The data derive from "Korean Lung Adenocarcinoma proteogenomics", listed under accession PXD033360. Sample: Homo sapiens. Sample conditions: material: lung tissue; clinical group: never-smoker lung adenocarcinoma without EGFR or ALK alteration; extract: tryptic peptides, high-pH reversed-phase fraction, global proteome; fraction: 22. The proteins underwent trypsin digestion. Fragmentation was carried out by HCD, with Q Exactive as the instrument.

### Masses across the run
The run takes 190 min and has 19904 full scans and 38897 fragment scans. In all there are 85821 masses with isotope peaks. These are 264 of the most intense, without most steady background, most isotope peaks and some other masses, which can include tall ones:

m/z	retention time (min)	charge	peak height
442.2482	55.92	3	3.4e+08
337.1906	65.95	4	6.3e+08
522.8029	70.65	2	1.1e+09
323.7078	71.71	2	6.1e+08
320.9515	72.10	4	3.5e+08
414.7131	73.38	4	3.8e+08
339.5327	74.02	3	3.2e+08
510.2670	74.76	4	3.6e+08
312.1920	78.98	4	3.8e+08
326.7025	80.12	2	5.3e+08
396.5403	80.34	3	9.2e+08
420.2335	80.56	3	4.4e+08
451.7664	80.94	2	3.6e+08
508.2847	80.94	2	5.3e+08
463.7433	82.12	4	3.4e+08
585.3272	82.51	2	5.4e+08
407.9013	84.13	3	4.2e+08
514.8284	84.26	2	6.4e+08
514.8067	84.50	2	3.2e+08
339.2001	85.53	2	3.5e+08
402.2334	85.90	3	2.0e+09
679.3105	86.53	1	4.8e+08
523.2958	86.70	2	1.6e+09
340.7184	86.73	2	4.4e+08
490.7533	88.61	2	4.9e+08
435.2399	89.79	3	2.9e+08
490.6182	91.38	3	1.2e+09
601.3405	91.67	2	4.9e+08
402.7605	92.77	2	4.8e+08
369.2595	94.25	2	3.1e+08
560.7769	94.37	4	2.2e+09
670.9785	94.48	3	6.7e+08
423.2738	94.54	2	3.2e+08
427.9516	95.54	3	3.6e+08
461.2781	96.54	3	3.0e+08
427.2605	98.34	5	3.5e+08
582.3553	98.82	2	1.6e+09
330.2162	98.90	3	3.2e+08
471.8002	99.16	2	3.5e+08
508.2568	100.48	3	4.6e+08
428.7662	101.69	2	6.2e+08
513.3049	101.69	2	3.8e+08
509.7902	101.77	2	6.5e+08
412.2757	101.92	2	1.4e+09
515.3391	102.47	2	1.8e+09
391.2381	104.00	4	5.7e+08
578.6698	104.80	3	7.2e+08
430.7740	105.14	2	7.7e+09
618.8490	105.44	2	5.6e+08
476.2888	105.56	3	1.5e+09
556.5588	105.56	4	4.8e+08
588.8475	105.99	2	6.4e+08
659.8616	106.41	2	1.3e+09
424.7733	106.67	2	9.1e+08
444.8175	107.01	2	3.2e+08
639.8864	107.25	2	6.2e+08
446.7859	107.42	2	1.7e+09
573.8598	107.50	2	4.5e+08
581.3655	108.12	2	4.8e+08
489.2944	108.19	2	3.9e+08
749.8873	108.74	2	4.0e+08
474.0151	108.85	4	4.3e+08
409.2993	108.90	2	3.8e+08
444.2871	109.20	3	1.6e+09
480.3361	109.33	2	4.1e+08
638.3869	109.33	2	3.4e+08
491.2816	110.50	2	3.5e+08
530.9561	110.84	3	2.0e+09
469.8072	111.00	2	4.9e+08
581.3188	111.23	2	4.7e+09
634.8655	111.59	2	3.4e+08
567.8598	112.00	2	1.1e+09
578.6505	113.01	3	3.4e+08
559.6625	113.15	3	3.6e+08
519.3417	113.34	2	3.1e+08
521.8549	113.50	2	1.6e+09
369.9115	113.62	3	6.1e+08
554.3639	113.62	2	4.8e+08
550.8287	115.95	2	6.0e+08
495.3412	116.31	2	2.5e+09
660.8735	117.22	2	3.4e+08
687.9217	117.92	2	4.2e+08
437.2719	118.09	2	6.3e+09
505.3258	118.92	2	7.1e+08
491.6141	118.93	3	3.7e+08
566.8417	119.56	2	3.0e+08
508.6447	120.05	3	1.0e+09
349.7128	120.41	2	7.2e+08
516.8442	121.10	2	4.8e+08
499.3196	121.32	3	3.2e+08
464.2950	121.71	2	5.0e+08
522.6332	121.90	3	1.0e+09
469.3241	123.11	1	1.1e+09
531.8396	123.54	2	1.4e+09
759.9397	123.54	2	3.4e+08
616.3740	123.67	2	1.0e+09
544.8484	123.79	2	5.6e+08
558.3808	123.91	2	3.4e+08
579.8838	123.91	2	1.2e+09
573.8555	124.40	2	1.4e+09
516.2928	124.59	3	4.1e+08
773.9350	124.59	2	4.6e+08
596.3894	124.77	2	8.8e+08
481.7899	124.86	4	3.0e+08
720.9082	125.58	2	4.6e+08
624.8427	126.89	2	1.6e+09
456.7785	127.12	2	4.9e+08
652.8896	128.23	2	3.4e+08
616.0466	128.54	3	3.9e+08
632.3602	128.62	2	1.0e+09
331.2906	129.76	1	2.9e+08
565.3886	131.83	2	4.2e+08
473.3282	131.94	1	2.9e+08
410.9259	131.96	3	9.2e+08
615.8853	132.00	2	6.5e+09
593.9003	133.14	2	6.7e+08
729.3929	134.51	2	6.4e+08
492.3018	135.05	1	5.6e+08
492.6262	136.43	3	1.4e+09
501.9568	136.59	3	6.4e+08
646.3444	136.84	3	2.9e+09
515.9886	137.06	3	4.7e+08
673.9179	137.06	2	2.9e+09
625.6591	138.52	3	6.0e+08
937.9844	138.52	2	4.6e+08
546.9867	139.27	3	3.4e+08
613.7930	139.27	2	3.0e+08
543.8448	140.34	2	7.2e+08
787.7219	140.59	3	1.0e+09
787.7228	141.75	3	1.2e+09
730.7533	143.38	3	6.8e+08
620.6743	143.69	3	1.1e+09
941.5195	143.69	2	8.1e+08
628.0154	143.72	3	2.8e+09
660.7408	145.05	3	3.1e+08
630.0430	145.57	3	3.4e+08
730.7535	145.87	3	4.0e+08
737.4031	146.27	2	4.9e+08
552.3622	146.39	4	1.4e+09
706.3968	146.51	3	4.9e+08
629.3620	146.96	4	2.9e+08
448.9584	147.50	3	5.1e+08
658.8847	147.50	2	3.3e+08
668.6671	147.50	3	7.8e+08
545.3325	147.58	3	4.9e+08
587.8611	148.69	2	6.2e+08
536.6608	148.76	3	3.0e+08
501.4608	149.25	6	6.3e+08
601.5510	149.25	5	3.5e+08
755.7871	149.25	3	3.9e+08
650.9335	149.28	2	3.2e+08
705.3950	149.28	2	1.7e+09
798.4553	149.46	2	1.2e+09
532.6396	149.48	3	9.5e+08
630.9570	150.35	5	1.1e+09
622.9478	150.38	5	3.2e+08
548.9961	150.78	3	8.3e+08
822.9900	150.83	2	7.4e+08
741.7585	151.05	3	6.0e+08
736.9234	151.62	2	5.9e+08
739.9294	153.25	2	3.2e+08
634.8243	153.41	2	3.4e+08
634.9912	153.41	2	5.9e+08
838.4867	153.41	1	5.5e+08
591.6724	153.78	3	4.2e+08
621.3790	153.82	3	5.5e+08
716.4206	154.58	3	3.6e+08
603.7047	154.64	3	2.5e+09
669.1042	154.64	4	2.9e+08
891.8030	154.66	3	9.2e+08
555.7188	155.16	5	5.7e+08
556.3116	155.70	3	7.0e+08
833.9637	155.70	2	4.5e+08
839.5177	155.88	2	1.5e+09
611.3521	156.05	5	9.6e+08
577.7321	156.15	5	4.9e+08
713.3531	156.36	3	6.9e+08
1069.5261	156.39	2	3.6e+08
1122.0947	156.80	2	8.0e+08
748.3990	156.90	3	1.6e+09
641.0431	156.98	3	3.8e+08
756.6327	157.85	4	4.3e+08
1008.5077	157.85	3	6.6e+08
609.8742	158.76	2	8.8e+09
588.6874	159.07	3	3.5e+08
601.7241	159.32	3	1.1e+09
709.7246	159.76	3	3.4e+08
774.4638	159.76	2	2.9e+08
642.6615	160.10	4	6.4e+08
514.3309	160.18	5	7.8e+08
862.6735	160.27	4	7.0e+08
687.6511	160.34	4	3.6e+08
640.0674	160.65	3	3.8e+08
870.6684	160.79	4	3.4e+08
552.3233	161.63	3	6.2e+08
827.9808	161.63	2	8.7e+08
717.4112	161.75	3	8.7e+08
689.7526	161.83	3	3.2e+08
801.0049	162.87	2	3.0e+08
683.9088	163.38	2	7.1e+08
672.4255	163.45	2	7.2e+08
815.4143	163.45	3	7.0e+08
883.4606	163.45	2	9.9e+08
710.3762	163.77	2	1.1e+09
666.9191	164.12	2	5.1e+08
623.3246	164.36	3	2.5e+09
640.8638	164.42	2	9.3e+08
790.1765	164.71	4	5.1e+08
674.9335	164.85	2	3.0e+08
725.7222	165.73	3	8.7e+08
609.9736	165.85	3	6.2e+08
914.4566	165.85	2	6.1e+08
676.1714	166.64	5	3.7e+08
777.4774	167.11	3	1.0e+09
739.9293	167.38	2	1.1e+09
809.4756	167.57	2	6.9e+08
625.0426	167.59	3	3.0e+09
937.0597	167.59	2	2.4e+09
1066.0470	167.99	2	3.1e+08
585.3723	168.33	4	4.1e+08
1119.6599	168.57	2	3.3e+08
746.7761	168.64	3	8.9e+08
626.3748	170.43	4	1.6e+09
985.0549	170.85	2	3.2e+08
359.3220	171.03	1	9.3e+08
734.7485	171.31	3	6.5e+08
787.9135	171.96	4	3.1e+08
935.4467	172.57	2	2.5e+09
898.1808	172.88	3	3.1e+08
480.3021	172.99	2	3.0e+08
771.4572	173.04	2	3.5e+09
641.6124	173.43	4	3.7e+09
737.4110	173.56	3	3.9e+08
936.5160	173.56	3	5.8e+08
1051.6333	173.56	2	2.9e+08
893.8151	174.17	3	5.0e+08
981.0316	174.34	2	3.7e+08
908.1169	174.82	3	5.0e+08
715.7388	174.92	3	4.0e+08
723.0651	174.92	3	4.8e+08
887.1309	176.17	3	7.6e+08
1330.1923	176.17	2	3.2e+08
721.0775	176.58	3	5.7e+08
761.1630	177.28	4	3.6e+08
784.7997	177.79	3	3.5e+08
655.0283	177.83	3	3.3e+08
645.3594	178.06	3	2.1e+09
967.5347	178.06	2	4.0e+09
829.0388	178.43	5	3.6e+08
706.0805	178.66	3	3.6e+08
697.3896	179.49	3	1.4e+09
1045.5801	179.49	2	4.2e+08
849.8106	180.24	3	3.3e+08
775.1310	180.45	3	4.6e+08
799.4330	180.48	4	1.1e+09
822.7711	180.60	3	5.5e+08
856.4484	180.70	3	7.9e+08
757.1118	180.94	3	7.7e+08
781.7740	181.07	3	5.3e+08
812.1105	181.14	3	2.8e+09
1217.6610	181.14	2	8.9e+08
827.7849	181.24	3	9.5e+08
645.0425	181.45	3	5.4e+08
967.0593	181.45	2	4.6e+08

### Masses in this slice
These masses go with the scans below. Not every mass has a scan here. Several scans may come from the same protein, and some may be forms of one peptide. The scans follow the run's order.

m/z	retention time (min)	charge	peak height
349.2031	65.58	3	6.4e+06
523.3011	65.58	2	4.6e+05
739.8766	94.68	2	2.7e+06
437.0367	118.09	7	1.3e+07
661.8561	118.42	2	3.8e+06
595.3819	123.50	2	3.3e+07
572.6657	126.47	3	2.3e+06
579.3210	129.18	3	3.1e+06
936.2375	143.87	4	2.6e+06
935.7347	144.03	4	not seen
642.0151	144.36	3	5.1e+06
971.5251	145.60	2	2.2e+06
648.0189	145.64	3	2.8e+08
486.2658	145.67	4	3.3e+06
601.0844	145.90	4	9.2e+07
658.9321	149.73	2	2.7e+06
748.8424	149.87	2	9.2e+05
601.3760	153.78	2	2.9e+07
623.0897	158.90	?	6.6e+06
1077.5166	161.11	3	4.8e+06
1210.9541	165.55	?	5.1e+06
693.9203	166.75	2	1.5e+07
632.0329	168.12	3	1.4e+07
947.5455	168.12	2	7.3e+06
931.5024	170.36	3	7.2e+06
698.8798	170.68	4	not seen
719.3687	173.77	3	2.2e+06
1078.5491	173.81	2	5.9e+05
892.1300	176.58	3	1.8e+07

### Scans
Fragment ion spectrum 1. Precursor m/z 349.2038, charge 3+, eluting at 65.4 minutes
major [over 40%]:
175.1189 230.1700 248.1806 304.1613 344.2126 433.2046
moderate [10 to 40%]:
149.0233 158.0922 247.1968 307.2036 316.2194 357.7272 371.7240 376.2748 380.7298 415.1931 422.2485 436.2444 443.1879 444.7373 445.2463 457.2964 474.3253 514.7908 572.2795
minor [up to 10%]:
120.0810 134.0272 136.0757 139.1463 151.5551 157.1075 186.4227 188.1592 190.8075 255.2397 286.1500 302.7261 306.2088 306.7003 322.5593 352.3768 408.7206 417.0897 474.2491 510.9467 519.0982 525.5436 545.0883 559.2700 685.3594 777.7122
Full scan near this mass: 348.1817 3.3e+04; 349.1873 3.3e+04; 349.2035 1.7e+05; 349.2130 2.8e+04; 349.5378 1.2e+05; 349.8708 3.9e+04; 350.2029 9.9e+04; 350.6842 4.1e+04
Possible sequences:
1) [+229.1629]-GGLREER (0.85)
2) [+229.1629]-GGIREER (0.10)
Mass alone cannot separate the I and L versions.
Matched peaks (first sequence): 157.11 (y1-H2O) | 158.09 (y1-NH3) | 175.12 (y1) | 230.17 (whole tag) | 286.15 (y2-H2O) | 304.16 (y2) | 307.20 (b4 2+) | 316.22 (a2) | 344.21 (b2) | 371.72 (b5 2+) | 415.19 (y3-H2O) | 433.20 (y3) | 436.24 (b6 2+) | 457.30 (b3) | 572.28 (y4-NH3) | 685.36 (y5-NH3)

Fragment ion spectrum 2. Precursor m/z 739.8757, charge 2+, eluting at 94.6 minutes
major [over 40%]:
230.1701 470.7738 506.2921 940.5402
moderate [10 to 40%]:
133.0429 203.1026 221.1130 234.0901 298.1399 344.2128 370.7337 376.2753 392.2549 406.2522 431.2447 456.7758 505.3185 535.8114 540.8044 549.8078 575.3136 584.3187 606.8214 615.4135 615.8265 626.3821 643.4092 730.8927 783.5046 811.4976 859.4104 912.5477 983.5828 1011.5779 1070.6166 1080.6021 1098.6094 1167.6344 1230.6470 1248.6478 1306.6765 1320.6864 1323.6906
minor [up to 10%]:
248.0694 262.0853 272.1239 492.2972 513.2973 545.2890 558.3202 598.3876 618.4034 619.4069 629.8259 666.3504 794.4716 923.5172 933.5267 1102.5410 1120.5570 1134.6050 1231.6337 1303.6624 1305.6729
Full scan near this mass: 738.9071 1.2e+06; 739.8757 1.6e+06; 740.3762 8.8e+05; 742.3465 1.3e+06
Possible sequences:
1) [+229.1629]-RGSLPAEASC[+57.0215]TT (0.98)
Matched peaks: 133.04 (Imm-C(cam)) | 203.10 (y2-H2O) | 221.11 (y2) | 230.17 (whole tag) | 272.12 (internal-AEA) | 298.14 (internal-PAE) | 406.25 (b6 2+) | 470.77 (b7 2+) | 506.29 (b8 2+) | 513.30 (b3-NH3) | 540.80 (b9-H2O 2+) | 549.81 (b9 2+) | 615.41 (a4) | 626.38 (b4-NH3) | 629.83 (b10 2+) | 643.41 (b4) | 783.50 (a6) | 794.47 (b6-NH3) | 811.50 (b6) | 912.55 (a7) | 923.52 (b7-NH3) | 940.54 (b7) | 983.58 (a8) | 1011.58 (b8) | 1070.62 (a9) | 1080.60 (b9-H2O) | 1098.61 (b9)

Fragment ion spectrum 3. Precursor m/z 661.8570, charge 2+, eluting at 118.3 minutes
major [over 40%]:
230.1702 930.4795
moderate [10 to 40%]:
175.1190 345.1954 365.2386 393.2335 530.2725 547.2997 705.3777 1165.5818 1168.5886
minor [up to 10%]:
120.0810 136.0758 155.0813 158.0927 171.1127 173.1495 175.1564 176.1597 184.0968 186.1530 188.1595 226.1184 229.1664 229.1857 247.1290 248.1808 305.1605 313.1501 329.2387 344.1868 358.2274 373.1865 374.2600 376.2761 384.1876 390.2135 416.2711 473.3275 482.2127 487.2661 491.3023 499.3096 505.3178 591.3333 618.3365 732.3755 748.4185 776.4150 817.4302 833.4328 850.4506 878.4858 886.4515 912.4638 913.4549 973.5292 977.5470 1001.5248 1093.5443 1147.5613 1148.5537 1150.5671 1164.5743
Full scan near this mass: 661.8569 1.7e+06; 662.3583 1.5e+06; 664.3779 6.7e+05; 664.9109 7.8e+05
Possible sequences:
1) [+229.1629]-YPTNAPGAFR (0.99)
Matched peaks: 120.08 (Imm-F) | 136.08 (Imm-Y) | 155.08 (internal-PG) | 158.09 (y1-NH3) | 175.12 (y1) | 226.12 (internal-APG) | 230.17 (whole tag) | 305.16 (y2-NH3) | 313.15 (internal-PTN) | 365.24 (a1) | 373.19 (internal-PGAF) | 384.19 (internal-PTNA) | 393.23 (b1) | 530.27 (y5-NH3) | 547.30 (y5) | 591.33 (b3) | 618.34 (y6) | 705.38 (b4) | 732.38 (y7) | 748.42 (a5) | 776.42 (b5) | 833.43 (y8) | 913.45 (b7-NH3) | 930.48 (b7) | 973.53 (a8) | 1001.52 (b8)

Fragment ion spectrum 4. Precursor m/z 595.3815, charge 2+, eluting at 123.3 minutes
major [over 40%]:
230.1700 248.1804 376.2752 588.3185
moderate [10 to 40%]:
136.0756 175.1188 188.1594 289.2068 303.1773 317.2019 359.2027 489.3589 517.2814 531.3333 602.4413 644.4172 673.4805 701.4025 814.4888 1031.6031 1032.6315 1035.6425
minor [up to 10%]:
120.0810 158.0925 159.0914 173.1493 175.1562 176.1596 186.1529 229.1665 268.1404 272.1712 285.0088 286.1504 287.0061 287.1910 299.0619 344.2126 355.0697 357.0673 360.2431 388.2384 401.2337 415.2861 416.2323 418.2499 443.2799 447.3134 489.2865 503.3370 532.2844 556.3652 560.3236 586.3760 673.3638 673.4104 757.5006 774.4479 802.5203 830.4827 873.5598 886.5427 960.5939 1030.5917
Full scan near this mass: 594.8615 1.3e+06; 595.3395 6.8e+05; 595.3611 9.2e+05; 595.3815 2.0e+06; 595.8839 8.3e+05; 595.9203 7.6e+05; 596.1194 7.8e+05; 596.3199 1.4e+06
Possible sequences:
1) [+229.1629]-SAEALLK[+229.1629] (0.60)
2) [+229.1629]-SAEAILK[+229.1629] (0.35)
Mass alone cannot separate the I and L versions.
Matched peaks (first sequence): 230.17 (whole tag) | 289.21 (a1) | 317.20 (b1) | 360.24 (a2) | 376.28 (y1) | 388.24 (b2) | 489.29 (a3) | 489.36 (y2) | 517.28 (b3) | 560.32 (a4) | 586.38 (precursor-H2O 2+) | 588.32 (b4) | 602.44 (y3) | 673.41 (a5) | 673.48 (y4) | 701.40 (b5) | 802.52 (y5) | 814.49 (b6) | 873.56 (y6)

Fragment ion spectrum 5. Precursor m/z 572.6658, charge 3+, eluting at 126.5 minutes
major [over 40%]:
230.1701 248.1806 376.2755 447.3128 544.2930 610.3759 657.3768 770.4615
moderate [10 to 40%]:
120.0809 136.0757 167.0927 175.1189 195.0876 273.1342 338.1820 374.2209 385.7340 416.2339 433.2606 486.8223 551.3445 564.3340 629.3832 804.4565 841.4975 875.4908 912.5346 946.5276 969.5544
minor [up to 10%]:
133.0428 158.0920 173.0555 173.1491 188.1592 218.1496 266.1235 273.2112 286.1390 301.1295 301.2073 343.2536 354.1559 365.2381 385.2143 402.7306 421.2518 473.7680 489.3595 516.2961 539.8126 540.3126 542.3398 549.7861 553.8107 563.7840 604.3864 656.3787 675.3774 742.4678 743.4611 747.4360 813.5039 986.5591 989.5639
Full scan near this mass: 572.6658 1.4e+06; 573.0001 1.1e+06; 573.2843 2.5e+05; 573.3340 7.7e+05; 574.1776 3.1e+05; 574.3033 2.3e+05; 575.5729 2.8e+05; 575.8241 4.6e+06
Possible sequences:
1) [+229.1629]-ADQLIAAGHYAK[+229.1629] (0.99)
Matched peaks: 136.08 (Imm-Y) | 167.09 (internal-GH-CO) | 195.09 (internal-GH) | 230.17 (whole tag) | 266.12 (internal-AGH) | 273.13 (internal-HY-CO) | 273.21 (a1) | 301.13 (internal-HY) | 301.21 (b1) | 374.22 (y4 2+) | 376.28 (y1) | 402.73 (y5 2+) | 416.23 (b2) | 447.31 (y2) | 473.77 (y7 2+) | 516.30 (a3) | 544.29 (b3) | 553.81 (b9 2+) | 610.38 (y3) | 629.38 (a4) | 657.38 (b4) | 742.47 (a5) | 747.44 (y4) | 770.46 (b5) | 804.46 (y5) | 813.50 (a6) | 841.50 (b6) | 875.49 (y6) | 912.53 (b7) | 946.53 (y7) | 969.55 (b8)

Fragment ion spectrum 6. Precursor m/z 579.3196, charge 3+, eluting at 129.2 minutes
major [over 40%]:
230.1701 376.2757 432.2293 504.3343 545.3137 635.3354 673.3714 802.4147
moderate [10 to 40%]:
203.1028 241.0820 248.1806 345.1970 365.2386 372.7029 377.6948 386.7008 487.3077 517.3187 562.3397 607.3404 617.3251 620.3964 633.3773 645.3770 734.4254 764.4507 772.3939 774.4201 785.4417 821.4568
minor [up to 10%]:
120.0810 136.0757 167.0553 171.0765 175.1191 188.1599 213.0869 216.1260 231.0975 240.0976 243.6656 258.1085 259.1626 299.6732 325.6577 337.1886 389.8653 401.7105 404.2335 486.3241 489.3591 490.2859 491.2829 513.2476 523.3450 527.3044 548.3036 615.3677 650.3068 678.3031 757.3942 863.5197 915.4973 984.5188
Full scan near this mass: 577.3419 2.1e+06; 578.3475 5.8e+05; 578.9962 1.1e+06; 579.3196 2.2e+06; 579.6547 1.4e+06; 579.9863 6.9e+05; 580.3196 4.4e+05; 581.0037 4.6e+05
Possible sequences:
1) [+229.1629]-DSLQELSTEQK[+229.1629] (0.99)
Matched peaks: 203.10 (internal-TE-CO) | 213.09 (internal-TE-H2O) | 230.17 (whole tag) | 231.10 (internal-TE) | 240.10 (internal-QE-H2O) | 258.11 (internal-QE) | 345.20 (b1) | 376.28 (y1) | 404.23 (a2) | 432.23 (b2) | 486.32 (y2-H2O) | 487.31 (y2-NH3) | 504.33 (y2) | 517.32 (a3) | 527.30 (b3-H2O) | 545.31 (b3) | 615.37 (y3-H2O) | 633.38 (y3) | 645.38 (a4) | 673.37 (b4) | 734.43 (y4) | 774.42 (a5) | 802.41 (b5) | 821.46 (y5) | 915.50 (b6) | 984.52 (b7-H2O)

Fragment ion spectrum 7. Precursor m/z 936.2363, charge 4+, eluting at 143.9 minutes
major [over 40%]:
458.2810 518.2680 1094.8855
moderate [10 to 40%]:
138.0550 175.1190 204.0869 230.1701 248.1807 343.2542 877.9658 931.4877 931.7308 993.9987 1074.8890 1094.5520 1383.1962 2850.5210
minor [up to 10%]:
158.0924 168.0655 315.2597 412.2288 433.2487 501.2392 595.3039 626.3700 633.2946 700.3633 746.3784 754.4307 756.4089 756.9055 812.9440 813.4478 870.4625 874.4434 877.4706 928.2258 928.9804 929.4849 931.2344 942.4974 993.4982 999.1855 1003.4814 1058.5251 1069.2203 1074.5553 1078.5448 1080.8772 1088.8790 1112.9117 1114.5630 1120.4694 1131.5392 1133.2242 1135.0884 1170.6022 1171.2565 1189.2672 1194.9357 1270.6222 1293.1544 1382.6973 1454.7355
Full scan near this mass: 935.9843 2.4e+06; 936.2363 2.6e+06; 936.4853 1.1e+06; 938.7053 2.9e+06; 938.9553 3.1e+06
Possible sequences:
1) [+229.1629]-LDPAQSASREN[+0.9840]LLEEQGSIALRQEQIDNQTR isolated at M+2 (0.50)
2) [+229.1629]-LDPAQSASRENLLEEQGSIALRQEQIDNQTR isolated at M+3 (0.35)
3) [+229.1629]-LDPAQSASRENLLEEQ[+0.9840]GSIALRQEQIDNQTR isolated at M+2 (0.05)
Either deamidation, or the instrument picked a heavier isotope.
Matched peaks (first sequence): 158.09 (y1-NH3) | 175.12 (y1) | 230.17 (whole tag) | 315.26 (a1) | 343.25 (b1) | 458.28 (b2) | 501.24 (y4-NH3) | 518.27 (y4) | 626.37 (b4) | 633.29 (y5) | 700.36 (b11 2+) | 746.38 (y6) | 754.43 (b5) | 756.91 (b12 2+) | 813.45 (b13 2+) | 870.46 (b22 3+) | 874.44 (y7) | 877.97 (b14 2+) | 928.98 (y16 2+) | 929.48 (y16 2+ isotope) | 931.23 (precursor-H2O 4+) | 931.49 (precursor-NH3 4+) | 931.73 (precursor-NH3 4+ isotope) | 942.50 (b15 2+) | 993.50 (y17 2+) | 994.00 (y17 2+ isotope) | 1003.48 (y8) | 1074.89 (b27 3+) | 1078.54 (b18 2+) | 1094.89 (y29 3+) | 1112.91 (b28 3+) | 1114.56 (y19 2+) | 1131.54 (y9) | 1133.22 (y30 3+) | 1135.09 (b19 2+) | 1170.60 (b20 2+) | 1189.27 (b30 3+) | 1270.62 (y10-NH3) | 1293.15 (y22 2+) | 1382.70 (b11-NH3) | 1454.74 (y12-NH3)

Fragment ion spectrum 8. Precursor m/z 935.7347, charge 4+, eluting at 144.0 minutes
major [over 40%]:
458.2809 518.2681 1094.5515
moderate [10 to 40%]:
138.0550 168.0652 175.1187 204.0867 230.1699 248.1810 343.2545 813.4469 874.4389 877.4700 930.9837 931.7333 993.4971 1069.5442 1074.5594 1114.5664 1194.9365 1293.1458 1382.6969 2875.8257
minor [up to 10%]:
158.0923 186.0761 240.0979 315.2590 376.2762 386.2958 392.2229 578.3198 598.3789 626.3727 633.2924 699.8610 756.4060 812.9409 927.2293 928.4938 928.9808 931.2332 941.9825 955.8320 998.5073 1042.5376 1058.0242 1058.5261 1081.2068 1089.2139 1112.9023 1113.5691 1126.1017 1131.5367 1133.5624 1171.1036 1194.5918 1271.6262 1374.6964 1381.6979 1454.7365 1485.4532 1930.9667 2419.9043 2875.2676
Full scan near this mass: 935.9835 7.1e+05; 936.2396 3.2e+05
Possible sequences:
1) [+229.1629]-LDPAQSASRENLLEEQGSIALRQEQIDNQTR isolated at M+1 (0.99)
Matched peaks: 158.09 (y1-NH3) | 175.12 (y1) | 230.17 (whole tag) | 315.26 (a1) | 343.25 (b1) | 458.28 (b2) | 518.27 (y4) | 578.32 (b9 2+) | 598.38 (a4) | 626.37 (b4) | 633.29 (y5) | 699.86 (b11 2+) | 756.41 (b12 2+) | 812.94 (b13 2+) | 813.45 (b13 2+ isotope) | 874.44 (y7) | 877.47 (b14 2+) | 928.98 (y16 2+) | 930.98 (precursor-H2O 4+) | 931.23 (precursor-NH3 4+) | 941.98 (b15 2+) | 955.83 (b24 3+) | 993.50 (y17 2+) | 998.51 (b25 3+) | 1058.02 (y18 2+) | 1058.53 (y18 2+ isotope) | 1069.54 (b18-NH3 2+) | 1074.56 (b27 3+) | 1094.55 (y29 3+) | 1114.57 (y19 2+) | 1131.54 (y9) | 1171.10 (y20 2+) | 1381.70 (b11-NH3) | 1382.70 (y11-H2O) | 1454.74 (y12-NH3)

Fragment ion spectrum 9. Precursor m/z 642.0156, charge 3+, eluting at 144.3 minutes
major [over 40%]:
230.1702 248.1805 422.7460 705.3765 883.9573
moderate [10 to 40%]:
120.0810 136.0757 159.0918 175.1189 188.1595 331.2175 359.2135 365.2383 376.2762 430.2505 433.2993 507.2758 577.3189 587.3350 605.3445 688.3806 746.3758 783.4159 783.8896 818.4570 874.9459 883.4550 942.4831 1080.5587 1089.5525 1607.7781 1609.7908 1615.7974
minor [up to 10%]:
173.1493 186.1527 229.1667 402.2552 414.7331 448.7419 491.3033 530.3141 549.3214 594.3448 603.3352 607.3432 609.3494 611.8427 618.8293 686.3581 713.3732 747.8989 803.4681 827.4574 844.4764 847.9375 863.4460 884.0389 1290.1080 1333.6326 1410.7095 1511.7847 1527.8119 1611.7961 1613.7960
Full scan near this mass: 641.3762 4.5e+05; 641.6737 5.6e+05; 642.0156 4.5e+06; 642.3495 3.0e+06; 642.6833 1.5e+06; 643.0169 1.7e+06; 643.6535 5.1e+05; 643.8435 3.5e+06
Possible sequences:
1) [+229.1629]-EAFQLFDRTGD[-18.0106]GK[+229.1629] (0.85)
Matched peaks: 120.08 (Imm-F) | 230.17 (whole tag) | 331.22 (a1) | 359.21 (b1) | 376.28 (y1) | 402.26 (a2) | 422.75 (y6 2+) | 430.25 (b2) | 433.30 (y2) | 530.31 (y3) | 549.32 (a3) | 577.32 (b3) | 587.34 (y4) | 618.83 (b8 2+) | 688.38 (y5) | 705.38 (b4) | 746.38 (b11 2+) | 747.90 (y11 2+) | 783.42 (y12 2+) | 818.46 (b5) | 827.46 (y6-NH3) | 844.48 (y6) | 942.48 (y7-NH3) | 1080.56 (b7) | 1089.55 (y8-NH3)

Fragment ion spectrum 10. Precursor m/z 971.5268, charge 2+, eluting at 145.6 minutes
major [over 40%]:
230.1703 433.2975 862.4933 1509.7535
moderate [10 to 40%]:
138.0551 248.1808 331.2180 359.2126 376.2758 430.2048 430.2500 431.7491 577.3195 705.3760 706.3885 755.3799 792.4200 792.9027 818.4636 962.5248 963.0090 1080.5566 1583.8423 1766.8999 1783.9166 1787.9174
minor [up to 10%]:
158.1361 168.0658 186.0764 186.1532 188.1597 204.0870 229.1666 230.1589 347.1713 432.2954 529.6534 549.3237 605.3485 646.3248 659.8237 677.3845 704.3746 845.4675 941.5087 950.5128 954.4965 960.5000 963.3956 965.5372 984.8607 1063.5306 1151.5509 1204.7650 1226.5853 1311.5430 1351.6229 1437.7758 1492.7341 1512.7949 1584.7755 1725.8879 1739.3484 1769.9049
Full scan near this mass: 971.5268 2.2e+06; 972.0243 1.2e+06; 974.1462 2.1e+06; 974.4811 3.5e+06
Relative to scan 9, the neutral mass is about 18.01 Da heavier. Recurring here: scan 9's b1, b2, b3, b4, b5, b7, y1 and y2. Moved by the same mass, divided by the ion's charge: that scan's b11 2+ to 755.38, y4 to 605.35, y5 to 706.39, y6 to 862.49, y6 2+ to 431.75.
Possible sequences:
1) [+229.1629]-EAFQLFDRTGDGK[+229.1629] (0.99)
Matched peaks: 230.17 (whole tag) | 331.22 (a1) | 347.17 (internal-AFQ) | 359.21 (b1) | 376.28 (y1) | 430.20 (internal-DRTG) | 430.25 (b2) | 431.75 (y6 2+) | 433.30 (y2) | 549.32 (a3) | 577.32 (b3) | 605.35 (y4) | 677.38 (a4) | 705.38 (b4) | 706.39 (y5) | 755.38 (b11 2+) | 792.42 (y12 2+) | 818.46 (b5) | 845.47 (y6-NH3) | 862.49 (y6) | 960.50 (y7-NH3) | 962.52 (precursor-H2O 2+) | 963.01 (precursor-NH3 2+) | 965.54 (b6) | 1063.53 (b7-NH3) | 1080.56 (b7) | 1492.73 (b11-NH3) | 1509.75 (b11) | 1512.79 (y11) | 1583.84 (y12)

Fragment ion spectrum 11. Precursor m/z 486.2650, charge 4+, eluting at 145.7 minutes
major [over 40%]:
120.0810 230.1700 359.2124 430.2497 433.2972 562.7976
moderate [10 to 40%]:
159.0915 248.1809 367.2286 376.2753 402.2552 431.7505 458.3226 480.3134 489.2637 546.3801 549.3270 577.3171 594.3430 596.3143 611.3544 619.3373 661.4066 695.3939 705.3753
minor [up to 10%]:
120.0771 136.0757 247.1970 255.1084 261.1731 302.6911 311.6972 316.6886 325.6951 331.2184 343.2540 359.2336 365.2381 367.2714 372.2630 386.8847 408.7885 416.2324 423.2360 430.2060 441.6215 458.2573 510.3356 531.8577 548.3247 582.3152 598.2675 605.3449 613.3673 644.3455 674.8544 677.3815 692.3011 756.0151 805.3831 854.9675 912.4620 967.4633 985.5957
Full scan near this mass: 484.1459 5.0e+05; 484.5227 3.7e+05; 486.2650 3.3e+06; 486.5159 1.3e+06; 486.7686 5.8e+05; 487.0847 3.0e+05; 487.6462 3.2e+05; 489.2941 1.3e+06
The same neutral mass as scan 10, at another charge and at about the same time. Shared peaks include that scan's b1, b2, b3, b4, y1, y2, y4 and y6 2+.
Possible sequences:
1) [+229.1629]-EAFQLFDRTGDGK[+229.1629] (0.99)
Matched peaks: 120.08 (Imm-F) | 230.17 (whole tag) | 331.22 (a1) | 359.21 (b1) | 376.28 (y1) | 402.26 (a2) | 423.24 (y6-NH3 2+) | 430.21 (internal-DRTG) | 430.25 (b2) | 431.75 (y6 2+) | 433.30 (y2) | 489.26 (y7 2+) | 548.32 (y3) | 549.33 (a3) | 562.80 (y8 2+) | 577.32 (b3) | 605.34 (y4) | 619.34 (y9 2+) | 674.85 (y10-NH3 2+) | 677.38 (a4) | 705.38 (b4)

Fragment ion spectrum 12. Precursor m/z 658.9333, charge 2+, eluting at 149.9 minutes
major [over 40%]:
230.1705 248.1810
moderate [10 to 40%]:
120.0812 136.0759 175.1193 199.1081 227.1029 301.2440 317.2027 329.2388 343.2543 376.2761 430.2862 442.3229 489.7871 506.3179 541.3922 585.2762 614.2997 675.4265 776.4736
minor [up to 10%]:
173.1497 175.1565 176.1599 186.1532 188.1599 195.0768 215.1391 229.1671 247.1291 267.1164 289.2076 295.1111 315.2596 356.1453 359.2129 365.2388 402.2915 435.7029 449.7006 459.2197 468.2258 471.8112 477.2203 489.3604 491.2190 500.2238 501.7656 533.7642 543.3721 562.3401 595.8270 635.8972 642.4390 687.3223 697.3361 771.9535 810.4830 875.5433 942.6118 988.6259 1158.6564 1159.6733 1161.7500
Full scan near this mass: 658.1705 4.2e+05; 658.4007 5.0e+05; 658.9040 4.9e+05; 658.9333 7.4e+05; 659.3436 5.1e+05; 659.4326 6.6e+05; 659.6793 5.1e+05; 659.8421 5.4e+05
Possible sequences:
1) [+229.1629]-VLVTLGEK[+229.1629] (0.99)
Matched peaks: 230.17 (whole tag) | 301.24 (a1) | 329.24 (b1) | 376.28 (y1) | 442.32 (b2) | 541.39 (b3) | 562.34 (y3) | 642.44 (b4) | 675.43 (y4) | 776.47 (y5) | 875.54 (y6) | 988.63 (y7)

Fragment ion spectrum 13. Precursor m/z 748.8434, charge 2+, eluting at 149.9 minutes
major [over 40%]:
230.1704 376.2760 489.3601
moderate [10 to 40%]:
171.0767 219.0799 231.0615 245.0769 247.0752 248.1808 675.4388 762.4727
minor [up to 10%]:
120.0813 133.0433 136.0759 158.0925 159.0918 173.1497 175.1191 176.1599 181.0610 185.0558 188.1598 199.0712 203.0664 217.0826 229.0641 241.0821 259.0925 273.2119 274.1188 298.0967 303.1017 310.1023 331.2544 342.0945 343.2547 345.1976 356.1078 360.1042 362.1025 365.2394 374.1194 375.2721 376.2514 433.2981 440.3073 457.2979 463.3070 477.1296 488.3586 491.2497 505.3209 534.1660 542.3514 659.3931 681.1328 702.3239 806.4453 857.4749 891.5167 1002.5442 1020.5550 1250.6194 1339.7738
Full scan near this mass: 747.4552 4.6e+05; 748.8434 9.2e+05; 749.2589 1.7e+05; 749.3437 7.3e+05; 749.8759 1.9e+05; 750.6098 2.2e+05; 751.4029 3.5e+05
Possible sequences:
1) DMDDEESWIK[+229.1629] (0.99)
Matched peaks: 159.09 (Imm-W) | 199.07 (internal-ES-H2O) | 203.07 (internal-DD-CO) | 217.08 (internal-ES) | 219.08 (a2) | 229.06 (b2-H2O) | 230.17 (whole tag) | 231.06 (internal-DD) | 241.08 (internal-EE-H2O) | 245.08 (internal-DE) | 247.08 (b2) | 259.09 (internal-EE) | 274.12 (internal-SW) | 342.09 (internal-DDE-H2O) | 356.11 (internal-DEE-H2O) | 360.10 (internal-DDE) | 362.10 (b3) | 374.12 (internal-DEE) | 376.28 (y1) | 477.13 (b4) | 489.36 (y2) | 675.44 (y3) | 762.47 (y4) | 891.52 (y5) | 1002.54 (y6-H2O) | 1020.56 (y6) | 1250.62 (y8)

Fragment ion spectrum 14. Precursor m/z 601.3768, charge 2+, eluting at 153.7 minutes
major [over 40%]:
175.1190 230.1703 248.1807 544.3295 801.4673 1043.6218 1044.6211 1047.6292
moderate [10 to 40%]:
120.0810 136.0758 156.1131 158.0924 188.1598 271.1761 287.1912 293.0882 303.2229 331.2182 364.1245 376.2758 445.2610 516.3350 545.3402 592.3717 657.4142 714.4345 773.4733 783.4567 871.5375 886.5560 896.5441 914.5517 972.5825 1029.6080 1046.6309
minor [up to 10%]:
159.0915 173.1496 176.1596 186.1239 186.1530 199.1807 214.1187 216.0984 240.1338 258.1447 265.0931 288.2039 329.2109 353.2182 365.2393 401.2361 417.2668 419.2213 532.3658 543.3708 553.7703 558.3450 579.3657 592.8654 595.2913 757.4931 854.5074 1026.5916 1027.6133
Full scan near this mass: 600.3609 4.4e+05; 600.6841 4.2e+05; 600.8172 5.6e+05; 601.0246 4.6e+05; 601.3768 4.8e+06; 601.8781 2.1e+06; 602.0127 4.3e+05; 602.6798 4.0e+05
Possible sequences:
1) [+229.1629]-TNVLGSILR (0.99)
Matched peaks: 158.09 (y1-NH3) | 175.12 (y1) | 186.12 (internal-NV-CO) | 214.12 (internal-NV) | 230.17 (whole tag) | 240.13 (internal-LGS-H2O) | 258.14 (internal-LGS) | 271.18 (y2-NH3) | 288.20 (y2) | 303.22 (a1) | 331.22 (b1) | 417.27 (a2) | 445.26 (b2) | 516.34 (a3) | 544.33 (b3) | 545.34 (y5) | 592.37 (precursor-H2O 2+) | 592.87 (precursor-NH3 2+) | 657.41 (b4) | 714.43 (b5) | 757.49 (y7) | 773.47 (a6) | 783.46 (b6-H2O) | 801.47 (b6) | 854.51 (y8-NH3) | 871.54 (y8) | 886.56 (a7) | 896.54 (b7-H2O) | 914.55 (b7)

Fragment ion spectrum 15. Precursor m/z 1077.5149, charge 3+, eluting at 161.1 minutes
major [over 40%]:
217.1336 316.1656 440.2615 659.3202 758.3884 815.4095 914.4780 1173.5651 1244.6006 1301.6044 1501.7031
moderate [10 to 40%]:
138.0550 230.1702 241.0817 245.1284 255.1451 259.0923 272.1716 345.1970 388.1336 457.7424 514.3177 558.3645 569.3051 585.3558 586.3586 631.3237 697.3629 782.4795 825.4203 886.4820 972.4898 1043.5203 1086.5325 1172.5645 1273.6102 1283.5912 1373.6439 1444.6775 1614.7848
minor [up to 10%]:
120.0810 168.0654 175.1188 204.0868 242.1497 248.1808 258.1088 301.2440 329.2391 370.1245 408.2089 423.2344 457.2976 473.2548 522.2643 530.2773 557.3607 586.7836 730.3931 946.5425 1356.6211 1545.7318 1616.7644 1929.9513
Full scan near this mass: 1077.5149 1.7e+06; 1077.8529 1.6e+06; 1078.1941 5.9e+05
Possible sequences:
1) [+229.1629]-DQGEVGVEEEPFALGAEASNFQQEPAPR (0.99)
Matched peaks: 120.08 (Imm-F) | 175.12 (y1) | 217.13 (internal-PF-CO) | 230.17 (whole tag) | 241.08 (internal-EE-H2O) | 242.15 (internal-ALG) | 245.13 (internal-PF) | 255.15 (y2-NH3) | 258.11 (internal-QE) | 259.09 (internal-EE) | 272.17 (y2) | 316.17 (internal-PFA) | 345.20 (b1) | 370.12 (internal-EEE-H2O) | 388.13 (internal-EEE) | 423.23 (y4-NH3) | 440.26 (y4) | 473.25 (b2) | 530.28 (b3) | 569.31 (y5) | 631.32 (a4) | 659.32 (b4) | 697.36 (y6) | 730.39 (a5) | 758.39 (b5) | 815.41 (b6) | 825.42 (y7) | 886.48 (a7) | 914.48 (b7) | 972.49 (y8) | 1043.52 (b8) | 1086.53 (y9) | 1172.56 (b9) | 1173.57 (y10) | 1244.60 (y11) | 1273.61 (a10) | 1283.59 (b10-H2O) | 1301.60 (b10) | 1356.62 (y12-NH3) | 1373.64 (y12) | 1444.68 (y13) | 1501.70 (y14) | 1545.73 (b12) | 1614.78 (y15) | 1616.76 (b13) | 1929.95 (y18)

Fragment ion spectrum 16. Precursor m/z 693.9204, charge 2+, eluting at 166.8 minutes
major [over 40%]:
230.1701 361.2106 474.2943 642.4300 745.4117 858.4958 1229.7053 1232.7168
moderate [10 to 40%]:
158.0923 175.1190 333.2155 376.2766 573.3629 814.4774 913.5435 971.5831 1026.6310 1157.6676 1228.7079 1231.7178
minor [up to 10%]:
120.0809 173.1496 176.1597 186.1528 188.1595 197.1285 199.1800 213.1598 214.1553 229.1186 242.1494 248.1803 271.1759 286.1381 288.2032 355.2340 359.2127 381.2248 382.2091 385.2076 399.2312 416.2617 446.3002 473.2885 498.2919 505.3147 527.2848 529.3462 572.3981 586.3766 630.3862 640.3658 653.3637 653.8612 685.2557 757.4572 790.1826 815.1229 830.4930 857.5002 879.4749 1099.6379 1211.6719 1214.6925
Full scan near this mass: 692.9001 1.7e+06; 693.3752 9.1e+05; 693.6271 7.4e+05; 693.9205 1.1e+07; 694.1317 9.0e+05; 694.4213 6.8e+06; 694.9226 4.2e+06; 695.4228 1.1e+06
Possible sequences:
1) [+229.1629]-MLVGDIIQIR (0.99)
Matched peaks: 158.09 (y1-NH3) | 175.12 (y1) | 213.16 (internal-LV) | 214.16 (internal-IQ-CO) | 229.12 (internal-DI) | 230.17 (whole tag) | 242.15 (internal-IQ) | 271.18 (y2-NH3) | 286.14 (internal-GDI) | 288.20 (y2) | 333.22 (a1) | 355.23 (internal-IIQ) | 361.21 (b1) | 385.21 (internal-LVGD) | 399.23 (y3-NH3) | 416.26 (y3) | 446.30 (a2) | 474.29 (b2) | 529.35 (y4) | 573.36 (b3) | 630.39 (b4) | 642.43 (y5) | 745.41 (b5) | 757.46 (y6) | 814.48 (y7) | 858.50 (b6) | 913.54 (y8) | 971.58 (b7) | 1026.63 (y9) | 1099.64 (b8)

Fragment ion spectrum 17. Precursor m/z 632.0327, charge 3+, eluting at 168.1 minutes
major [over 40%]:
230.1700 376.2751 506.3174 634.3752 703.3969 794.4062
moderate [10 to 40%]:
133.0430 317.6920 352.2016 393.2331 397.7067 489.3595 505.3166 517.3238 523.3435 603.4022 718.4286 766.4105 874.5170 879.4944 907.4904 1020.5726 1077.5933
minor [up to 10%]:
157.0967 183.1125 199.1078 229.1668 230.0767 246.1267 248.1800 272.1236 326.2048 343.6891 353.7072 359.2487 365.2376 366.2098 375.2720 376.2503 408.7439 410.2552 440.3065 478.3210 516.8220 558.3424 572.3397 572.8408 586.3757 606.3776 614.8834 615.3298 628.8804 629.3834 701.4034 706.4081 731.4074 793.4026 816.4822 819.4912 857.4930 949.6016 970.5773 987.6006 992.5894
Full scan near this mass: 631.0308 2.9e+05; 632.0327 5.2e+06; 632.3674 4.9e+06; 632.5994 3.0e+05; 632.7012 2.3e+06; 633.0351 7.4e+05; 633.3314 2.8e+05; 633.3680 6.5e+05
Possible sequences:
1) [+229.1629]-YLQC[+57.0215]ILGVDNIK[+229.1629] (0.99)
Matched peaks: 133.04 (Imm-C(cam)) | 157.10 (internal-GV) | 230.08 (internal-DN) | 230.17 (whole tag) | 272.12 (internal-GVD) | 359.25 (y1-NH3) | 365.24 (a1) | 376.28 (y1) | 393.23 (b1) | 478.32 (a2) | 489.36 (y2) | 506.32 (b2) | 586.38 (y3-NH3) | 603.40 (y3) | 606.38 (a3) | 634.38 (b3) | 701.40 (y4-NH3) | 718.43 (y4) | 766.41 (a4) | 794.41 (b4) | 857.49 (y6-NH3) | 874.52 (y6) | 879.49 (a5) | 907.49 (b5) | 970.58 (y7-NH3) | 987.60 (y7) | 1020.57 (b6) | 1077.59 (b7)

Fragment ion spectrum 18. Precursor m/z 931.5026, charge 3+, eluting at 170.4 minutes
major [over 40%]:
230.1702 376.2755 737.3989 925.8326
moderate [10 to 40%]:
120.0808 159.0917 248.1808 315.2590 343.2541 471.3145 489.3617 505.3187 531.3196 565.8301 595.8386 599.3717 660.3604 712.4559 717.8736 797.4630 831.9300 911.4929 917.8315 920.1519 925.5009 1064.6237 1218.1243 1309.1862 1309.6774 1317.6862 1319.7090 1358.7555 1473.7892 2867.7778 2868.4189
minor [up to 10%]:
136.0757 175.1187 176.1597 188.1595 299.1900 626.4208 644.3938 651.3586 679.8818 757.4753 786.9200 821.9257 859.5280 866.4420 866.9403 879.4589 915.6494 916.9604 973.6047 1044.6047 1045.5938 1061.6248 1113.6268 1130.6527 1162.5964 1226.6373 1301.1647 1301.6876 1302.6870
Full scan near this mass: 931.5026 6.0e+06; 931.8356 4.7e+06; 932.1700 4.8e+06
Possible sequences:
1) [+229.1629]-LQQLFRDVEDEETWIREK[+229.1629] (0.99)
Matched peaks: 120.08 (Imm-F) | 159.09 (Imm-W) | 230.17 (whole tag) | 315.26 (a1) | 343.25 (b1) | 376.28 (y1) | 471.31 (b2) | 505.32 (y2) | 531.32 (y6 2+) | 565.83 (b7 2+) | 595.84 (y7 2+) | 599.37 (b3) | 644.39 (y3-NH3) | 651.36 (y8-H2O 2+) | 660.36 (y8 2+) | 679.88 (b9 2+) | 712.46 (b4) | 717.87 (y9 2+) | 737.40 (b10 2+) | 757.48 (y4-NH3) | 831.93 (y11 2+) | 859.53 (b5) | 866.44 (b12 2+) | 866.94 (b12 2+ isotope) | 916.96 (b13 2+) | 925.50 (precursor-H2O 3+) | 925.83 (precursor-NH3 3+) | 1044.60 (y6-NH3) | 1061.62 (y6) | 1113.63 (b7-NH3) | 1130.65 (b7) | 1302.69 (y8-NH3) | 1319.71 (y8) | 1358.76 (b9) | 1473.79 (b10)

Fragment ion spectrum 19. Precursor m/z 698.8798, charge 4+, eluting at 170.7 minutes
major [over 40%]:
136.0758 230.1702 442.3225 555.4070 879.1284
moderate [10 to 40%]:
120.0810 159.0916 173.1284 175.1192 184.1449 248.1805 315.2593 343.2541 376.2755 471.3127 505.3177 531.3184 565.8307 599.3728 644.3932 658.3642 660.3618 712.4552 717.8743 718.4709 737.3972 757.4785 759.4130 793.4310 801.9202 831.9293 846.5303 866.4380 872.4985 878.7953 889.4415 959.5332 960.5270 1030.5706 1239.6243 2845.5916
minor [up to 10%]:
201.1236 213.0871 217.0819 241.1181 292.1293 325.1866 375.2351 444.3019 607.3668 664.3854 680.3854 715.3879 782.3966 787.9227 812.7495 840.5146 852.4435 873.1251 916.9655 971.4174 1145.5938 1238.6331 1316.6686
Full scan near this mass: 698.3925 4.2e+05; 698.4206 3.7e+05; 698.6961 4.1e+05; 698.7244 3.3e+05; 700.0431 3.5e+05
Same neutral mass as scan 18, in a different charge state and at about the same time. Recurring here: that scan's b12 2+, b13 2+, y1, y2, y6 2+, y8 2+, y9 2+ and y11 2+.
Possible sequences:
1) [+229.1629]-LQQLFRDVEDEETWIREK[+229.1629] (0.99)
Matched peaks: 120.08 (Imm-F) | 159.09 (Imm-W) | 230.17 (whole tag) | 315.26 (a1) | 343.25 (b1) | 376.28 (y1) | 471.31 (b2) | 505.32 (y2) | 531.32 (y6 2+) | 565.83 (b7 2+) | 599.37 (b3) | 644.39 (y3-NH3) | 660.36 (y8 2+) | 712.46 (b4) | 717.87 (y9 2+) | 737.40 (b10 2+) | 757.48 (y4-NH3) | 782.40 (y10 2+) | 801.92 (b11 2+) | 831.93 (y11 2+) | 866.44 (b12 2+) | 889.44 (y12 2+) | 916.97 (b13 2+)

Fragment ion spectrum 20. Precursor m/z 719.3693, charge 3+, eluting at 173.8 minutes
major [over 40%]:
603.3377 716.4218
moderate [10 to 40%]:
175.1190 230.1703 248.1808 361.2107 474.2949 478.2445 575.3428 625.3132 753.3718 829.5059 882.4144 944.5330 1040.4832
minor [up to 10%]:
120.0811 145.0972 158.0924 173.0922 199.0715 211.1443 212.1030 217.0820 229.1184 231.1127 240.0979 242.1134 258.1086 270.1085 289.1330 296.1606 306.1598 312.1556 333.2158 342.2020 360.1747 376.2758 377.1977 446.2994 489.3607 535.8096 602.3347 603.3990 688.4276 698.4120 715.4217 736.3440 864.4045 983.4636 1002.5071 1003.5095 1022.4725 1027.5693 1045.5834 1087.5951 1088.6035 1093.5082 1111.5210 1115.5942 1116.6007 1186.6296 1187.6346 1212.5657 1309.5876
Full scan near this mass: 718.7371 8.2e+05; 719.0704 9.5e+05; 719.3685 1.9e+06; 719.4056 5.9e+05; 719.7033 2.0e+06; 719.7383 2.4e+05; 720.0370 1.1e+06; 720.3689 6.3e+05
Possible sequences:
1) [+229.1629]-MLEILDTAGTEQFTAMR (0.99)
Matched peaks: 120.08 (Imm-F) | 145.10 (internal-TA-CO) | 158.09 (y1-NH3) | 173.09 (internal-TA) | 175.12 (y1) | 199.07 (internal-DT-H2O) | 217.08 (internal-DT) | 229.12 (internal-LD) | 230.17 (whole tag) | 231.11 (y4-NH3 2+) | 240.10 (internal-EQ-H2O) | 258.11 (internal-EQ) | 289.13 (y2-NH3) | 306.16 (y2) | 333.22 (a1) | 342.20 (internal-ILD) | 361.21 (b1) | 377.20 (y3) | 446.30 (a2) | 474.29 (b2) | 478.24 (y4) | 575.34 (a3) | 603.34 (b3) | 625.31 (y5) | 688.43 (a4) | 698.41 (b4-H2O) | 716.42 (b4) | 736.34 (y6-NH3) | 753.37 (y6) | 829.51 (b5) | 864.40 (y7-H2O) | 882.41 (y7) | 944.53 (b6) | 983.46 (y8) | 1022.47 (y9-H2O) | 1027.57 (b7-H2O) | 1040.48 (y9) | 1045.58 (b7) | 1093.51 (y10-H2O) | 1111.52 (y10) | 1212.57 (y11) | 1309.59 (y12-H2O)

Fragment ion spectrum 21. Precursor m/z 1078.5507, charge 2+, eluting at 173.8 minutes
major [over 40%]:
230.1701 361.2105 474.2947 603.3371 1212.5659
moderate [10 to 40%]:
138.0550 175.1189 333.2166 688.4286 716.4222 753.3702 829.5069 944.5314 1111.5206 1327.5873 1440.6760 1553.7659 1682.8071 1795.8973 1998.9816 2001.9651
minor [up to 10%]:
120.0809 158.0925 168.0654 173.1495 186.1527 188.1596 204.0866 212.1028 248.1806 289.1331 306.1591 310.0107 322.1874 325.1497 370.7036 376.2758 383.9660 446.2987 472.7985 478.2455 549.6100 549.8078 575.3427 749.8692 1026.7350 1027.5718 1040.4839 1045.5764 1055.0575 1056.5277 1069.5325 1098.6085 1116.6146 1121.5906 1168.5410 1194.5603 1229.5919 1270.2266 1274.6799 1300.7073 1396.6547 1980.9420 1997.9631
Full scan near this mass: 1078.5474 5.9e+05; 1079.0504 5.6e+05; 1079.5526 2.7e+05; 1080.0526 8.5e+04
The same neutral mass as scan 20, in a different charge state and at about the same time. Recurring here: scan 20's b7, y1, y2, y4, y6, y9, y10 and y11.
Possible sequences:
1) [+229.1629]-MLEILDTAGTEQFTAMR (0.99)
Matched peaks: 120.08 (Imm-F) | 158.09 (y1-NH3) | 175.12 (y1) | 230.17 (whole tag) | 289.13 (y2-NH3) | 306.16 (y2) | 333.22 (a1) | 361.21 (b1) | 446.30 (a2) | 474.29 (b2) | 478.25 (y4) | 575.34 (a3) | 603.34 (b3) | 688.43 (a4) | 716.42 (b4) | 753.37 (y6) | 829.51 (b5) | 944.53 (b6) | 1027.57 (b7-H2O) | 1040.48 (y9) | 1045.58 (b7) | 1098.61 (b8-H2O) | 1111.52 (y10) | 1116.61 (b8) | 1194.56 (y11-H2O) | 1212.57 (y11) | 1274.68 (b10) | 1327.59 (y12) | 1440.68 (y13) | 1553.77 (y14) | 1682.81 (y15) | 1795.90 (y16)

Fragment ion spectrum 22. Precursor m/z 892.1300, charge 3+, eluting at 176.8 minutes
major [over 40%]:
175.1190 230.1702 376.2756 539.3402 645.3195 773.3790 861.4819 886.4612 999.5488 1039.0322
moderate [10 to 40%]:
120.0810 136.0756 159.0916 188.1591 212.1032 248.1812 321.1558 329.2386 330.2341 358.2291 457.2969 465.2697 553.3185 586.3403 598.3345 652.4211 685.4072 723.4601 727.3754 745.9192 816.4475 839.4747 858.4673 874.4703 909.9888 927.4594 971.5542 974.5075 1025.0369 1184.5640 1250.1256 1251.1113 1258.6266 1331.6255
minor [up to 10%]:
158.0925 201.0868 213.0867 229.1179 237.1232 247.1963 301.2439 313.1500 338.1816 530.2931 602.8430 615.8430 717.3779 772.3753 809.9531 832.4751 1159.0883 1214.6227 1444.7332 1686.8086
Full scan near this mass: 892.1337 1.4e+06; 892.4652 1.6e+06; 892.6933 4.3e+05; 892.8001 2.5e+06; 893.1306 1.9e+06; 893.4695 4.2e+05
Possible sequences:
1) [+229.1629]-QVEVFRQNLFQEAEEFLYR (0.99)
Matched peaks: 120.08 (Imm-F) | 136.08 (Imm-Y) | 158.09 (y1-NH3) | 175.12 (y1) | 201.09 (internal-EA) | 229.12 (internal-VE) | 230.17 (whole tag) | 321.16 (y2-NH3) | 330.23 (a1) | 338.18 (y2) | 358.23 (b1) | 457.30 (b2) | 586.34 (b3) | 598.33 (y4) | 615.84 (b8 2+) | 685.41 (b4) | 727.38 (y5) | 745.92 (b10 2+) | 809.95 (b11 2+) | 832.48 (b5) | 874.47 (b12 2+) | 886.46 (precursor-NH3 3+) | 909.99 (b13 2+) | 927.46 (y7) | 971.55 (b6-NH3) | 974.51 (b14 2+) | 1039.03 (b15 2+) | 1159.09 (y18 2+) | 1184.56 (y9) | 1331.63 (y10) | 1686.81 (y13)

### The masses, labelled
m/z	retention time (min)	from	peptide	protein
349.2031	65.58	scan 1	[+229.1629]-GGLREER	NARS2 (or a close relative)
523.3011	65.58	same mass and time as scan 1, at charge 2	[+229.1629]-GGLREER	NARS2 (or a close relative)
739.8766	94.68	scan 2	[+229.1629]-RGSLPAEASC[+57.0215]TT	SYNPO
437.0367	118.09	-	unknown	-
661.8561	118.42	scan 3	[+229.1629]-YPTNAPGAFR	SYNPO (or a close relative)
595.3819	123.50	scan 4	[+229.1629]-SAEALLK[+229.1629] (I or L uncertain)	SPTAN1 (or a close relative)
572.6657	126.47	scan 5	[+229.1629]-ADQLIAAGHYAK[+229.1629]	SPTAN1
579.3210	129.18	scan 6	[+229.1629]-DSLQELSTEQK[+229.1629]	NUP88
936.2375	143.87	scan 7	[+229.1629]-LDPAQSASREN[+0.9840]LLEEQGSIALRQEQIDNQTR isolated at M+2 (uncertain)	SPTAN1
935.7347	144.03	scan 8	[+229.1629]-LDPAQSASRENLLEEQGSIALRQEQIDNQTR isolated at M+1	SPTAN1
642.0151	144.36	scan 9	[+229.1629]-EAFQLFDRTGD[-18.0106]GK[+229.1629]	MYL6
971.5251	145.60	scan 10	[+229.1629]-EAFQLFDRTGDGK[+229.1629]	MYL6
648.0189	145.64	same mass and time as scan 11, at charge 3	[+229.1629]-EAFQLFDRTGDGK[+229.1629]	MYL6
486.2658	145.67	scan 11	[+229.1629]-EAFQLFDRTGDGK[+229.1629]	MYL6
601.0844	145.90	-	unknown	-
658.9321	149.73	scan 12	[+229.1629]-VLVTLGEK[+229.1629]	MYL6
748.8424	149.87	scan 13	DMDDEESWIK[+229.1629]	SPTAN1
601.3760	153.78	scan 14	[+229.1629]-TNVLGSILR	NARS2
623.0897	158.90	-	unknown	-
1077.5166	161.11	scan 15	[+229.1629]-DQGEVGVEEEPFALGAEASNFQQEPAPR	SYNPO (or a close relative)
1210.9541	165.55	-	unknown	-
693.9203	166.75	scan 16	[+229.1629]-MLVGDIIQIR	DOCK2
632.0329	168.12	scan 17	[+229.1629]-YLQC[+57.0215]ILGVDNIK[+229.1629]	NARS2
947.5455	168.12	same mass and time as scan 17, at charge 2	[+229.1629]-YLQC[+57.0215]ILGVDNIK[+229.1629]	NARS2
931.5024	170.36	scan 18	[+229.1629]-LQQLFRDVEDEETWIREK[+229.1629]	SPTAN1
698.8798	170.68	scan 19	[+229.1629]-LQQLFRDVEDEETWIREK[+229.1629]	SPTAN1
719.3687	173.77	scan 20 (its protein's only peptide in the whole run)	[+229.1629]-MLEILDTAGTEQFTAMR	RAP1A (or a close relative) (rests on one peptide)
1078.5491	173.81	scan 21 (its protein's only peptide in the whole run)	[+229.1629]-MLEILDTAGTEQFTAMR	RAP1A (or a close relative) (rests on one peptide)
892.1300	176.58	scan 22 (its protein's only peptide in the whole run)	[+229.1629]-QVEVFRQNLFQEAEEFLYR	PSME2 (rests on one peptide)

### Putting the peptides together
- Scans 1, 14 and 17: 3 peptides of Asparaginyl-tRNA synthetase (NARS2, Q96I59). These scans cover residues 149-157, 405-411 and 452-463 of its 477 residues. 1 of the peptides could also come from a close relative.
- Scans 2, 3 and 15: 3 peptides of Isoform 2 of Synaptopodin (SYNPO, Q8N3V7-2). These scans cover residues 410-437, 521-530 and 892-903 of its 903 residues. 2 of the peptides could also come from a close relative.
- Scans 4, 5, 7, 8, 13, 18 and 19: 5 peptides of Spectrin alpha chain, non-erythrocytic 1 (SPTAN1, Q13813). These scans cover residues 786-803, 924-930, 1024-1054, 1508-1519 and 1772-1781 of its 2472 residues. 1 of the peptides could also come from a close relative.
- Scans 9, 10, 11 and 12: 2 peptides of Myosin light polypeptide 6 (MYL6, P60660). These scans cover residues 14-26 and 112-119 of its 151 residues.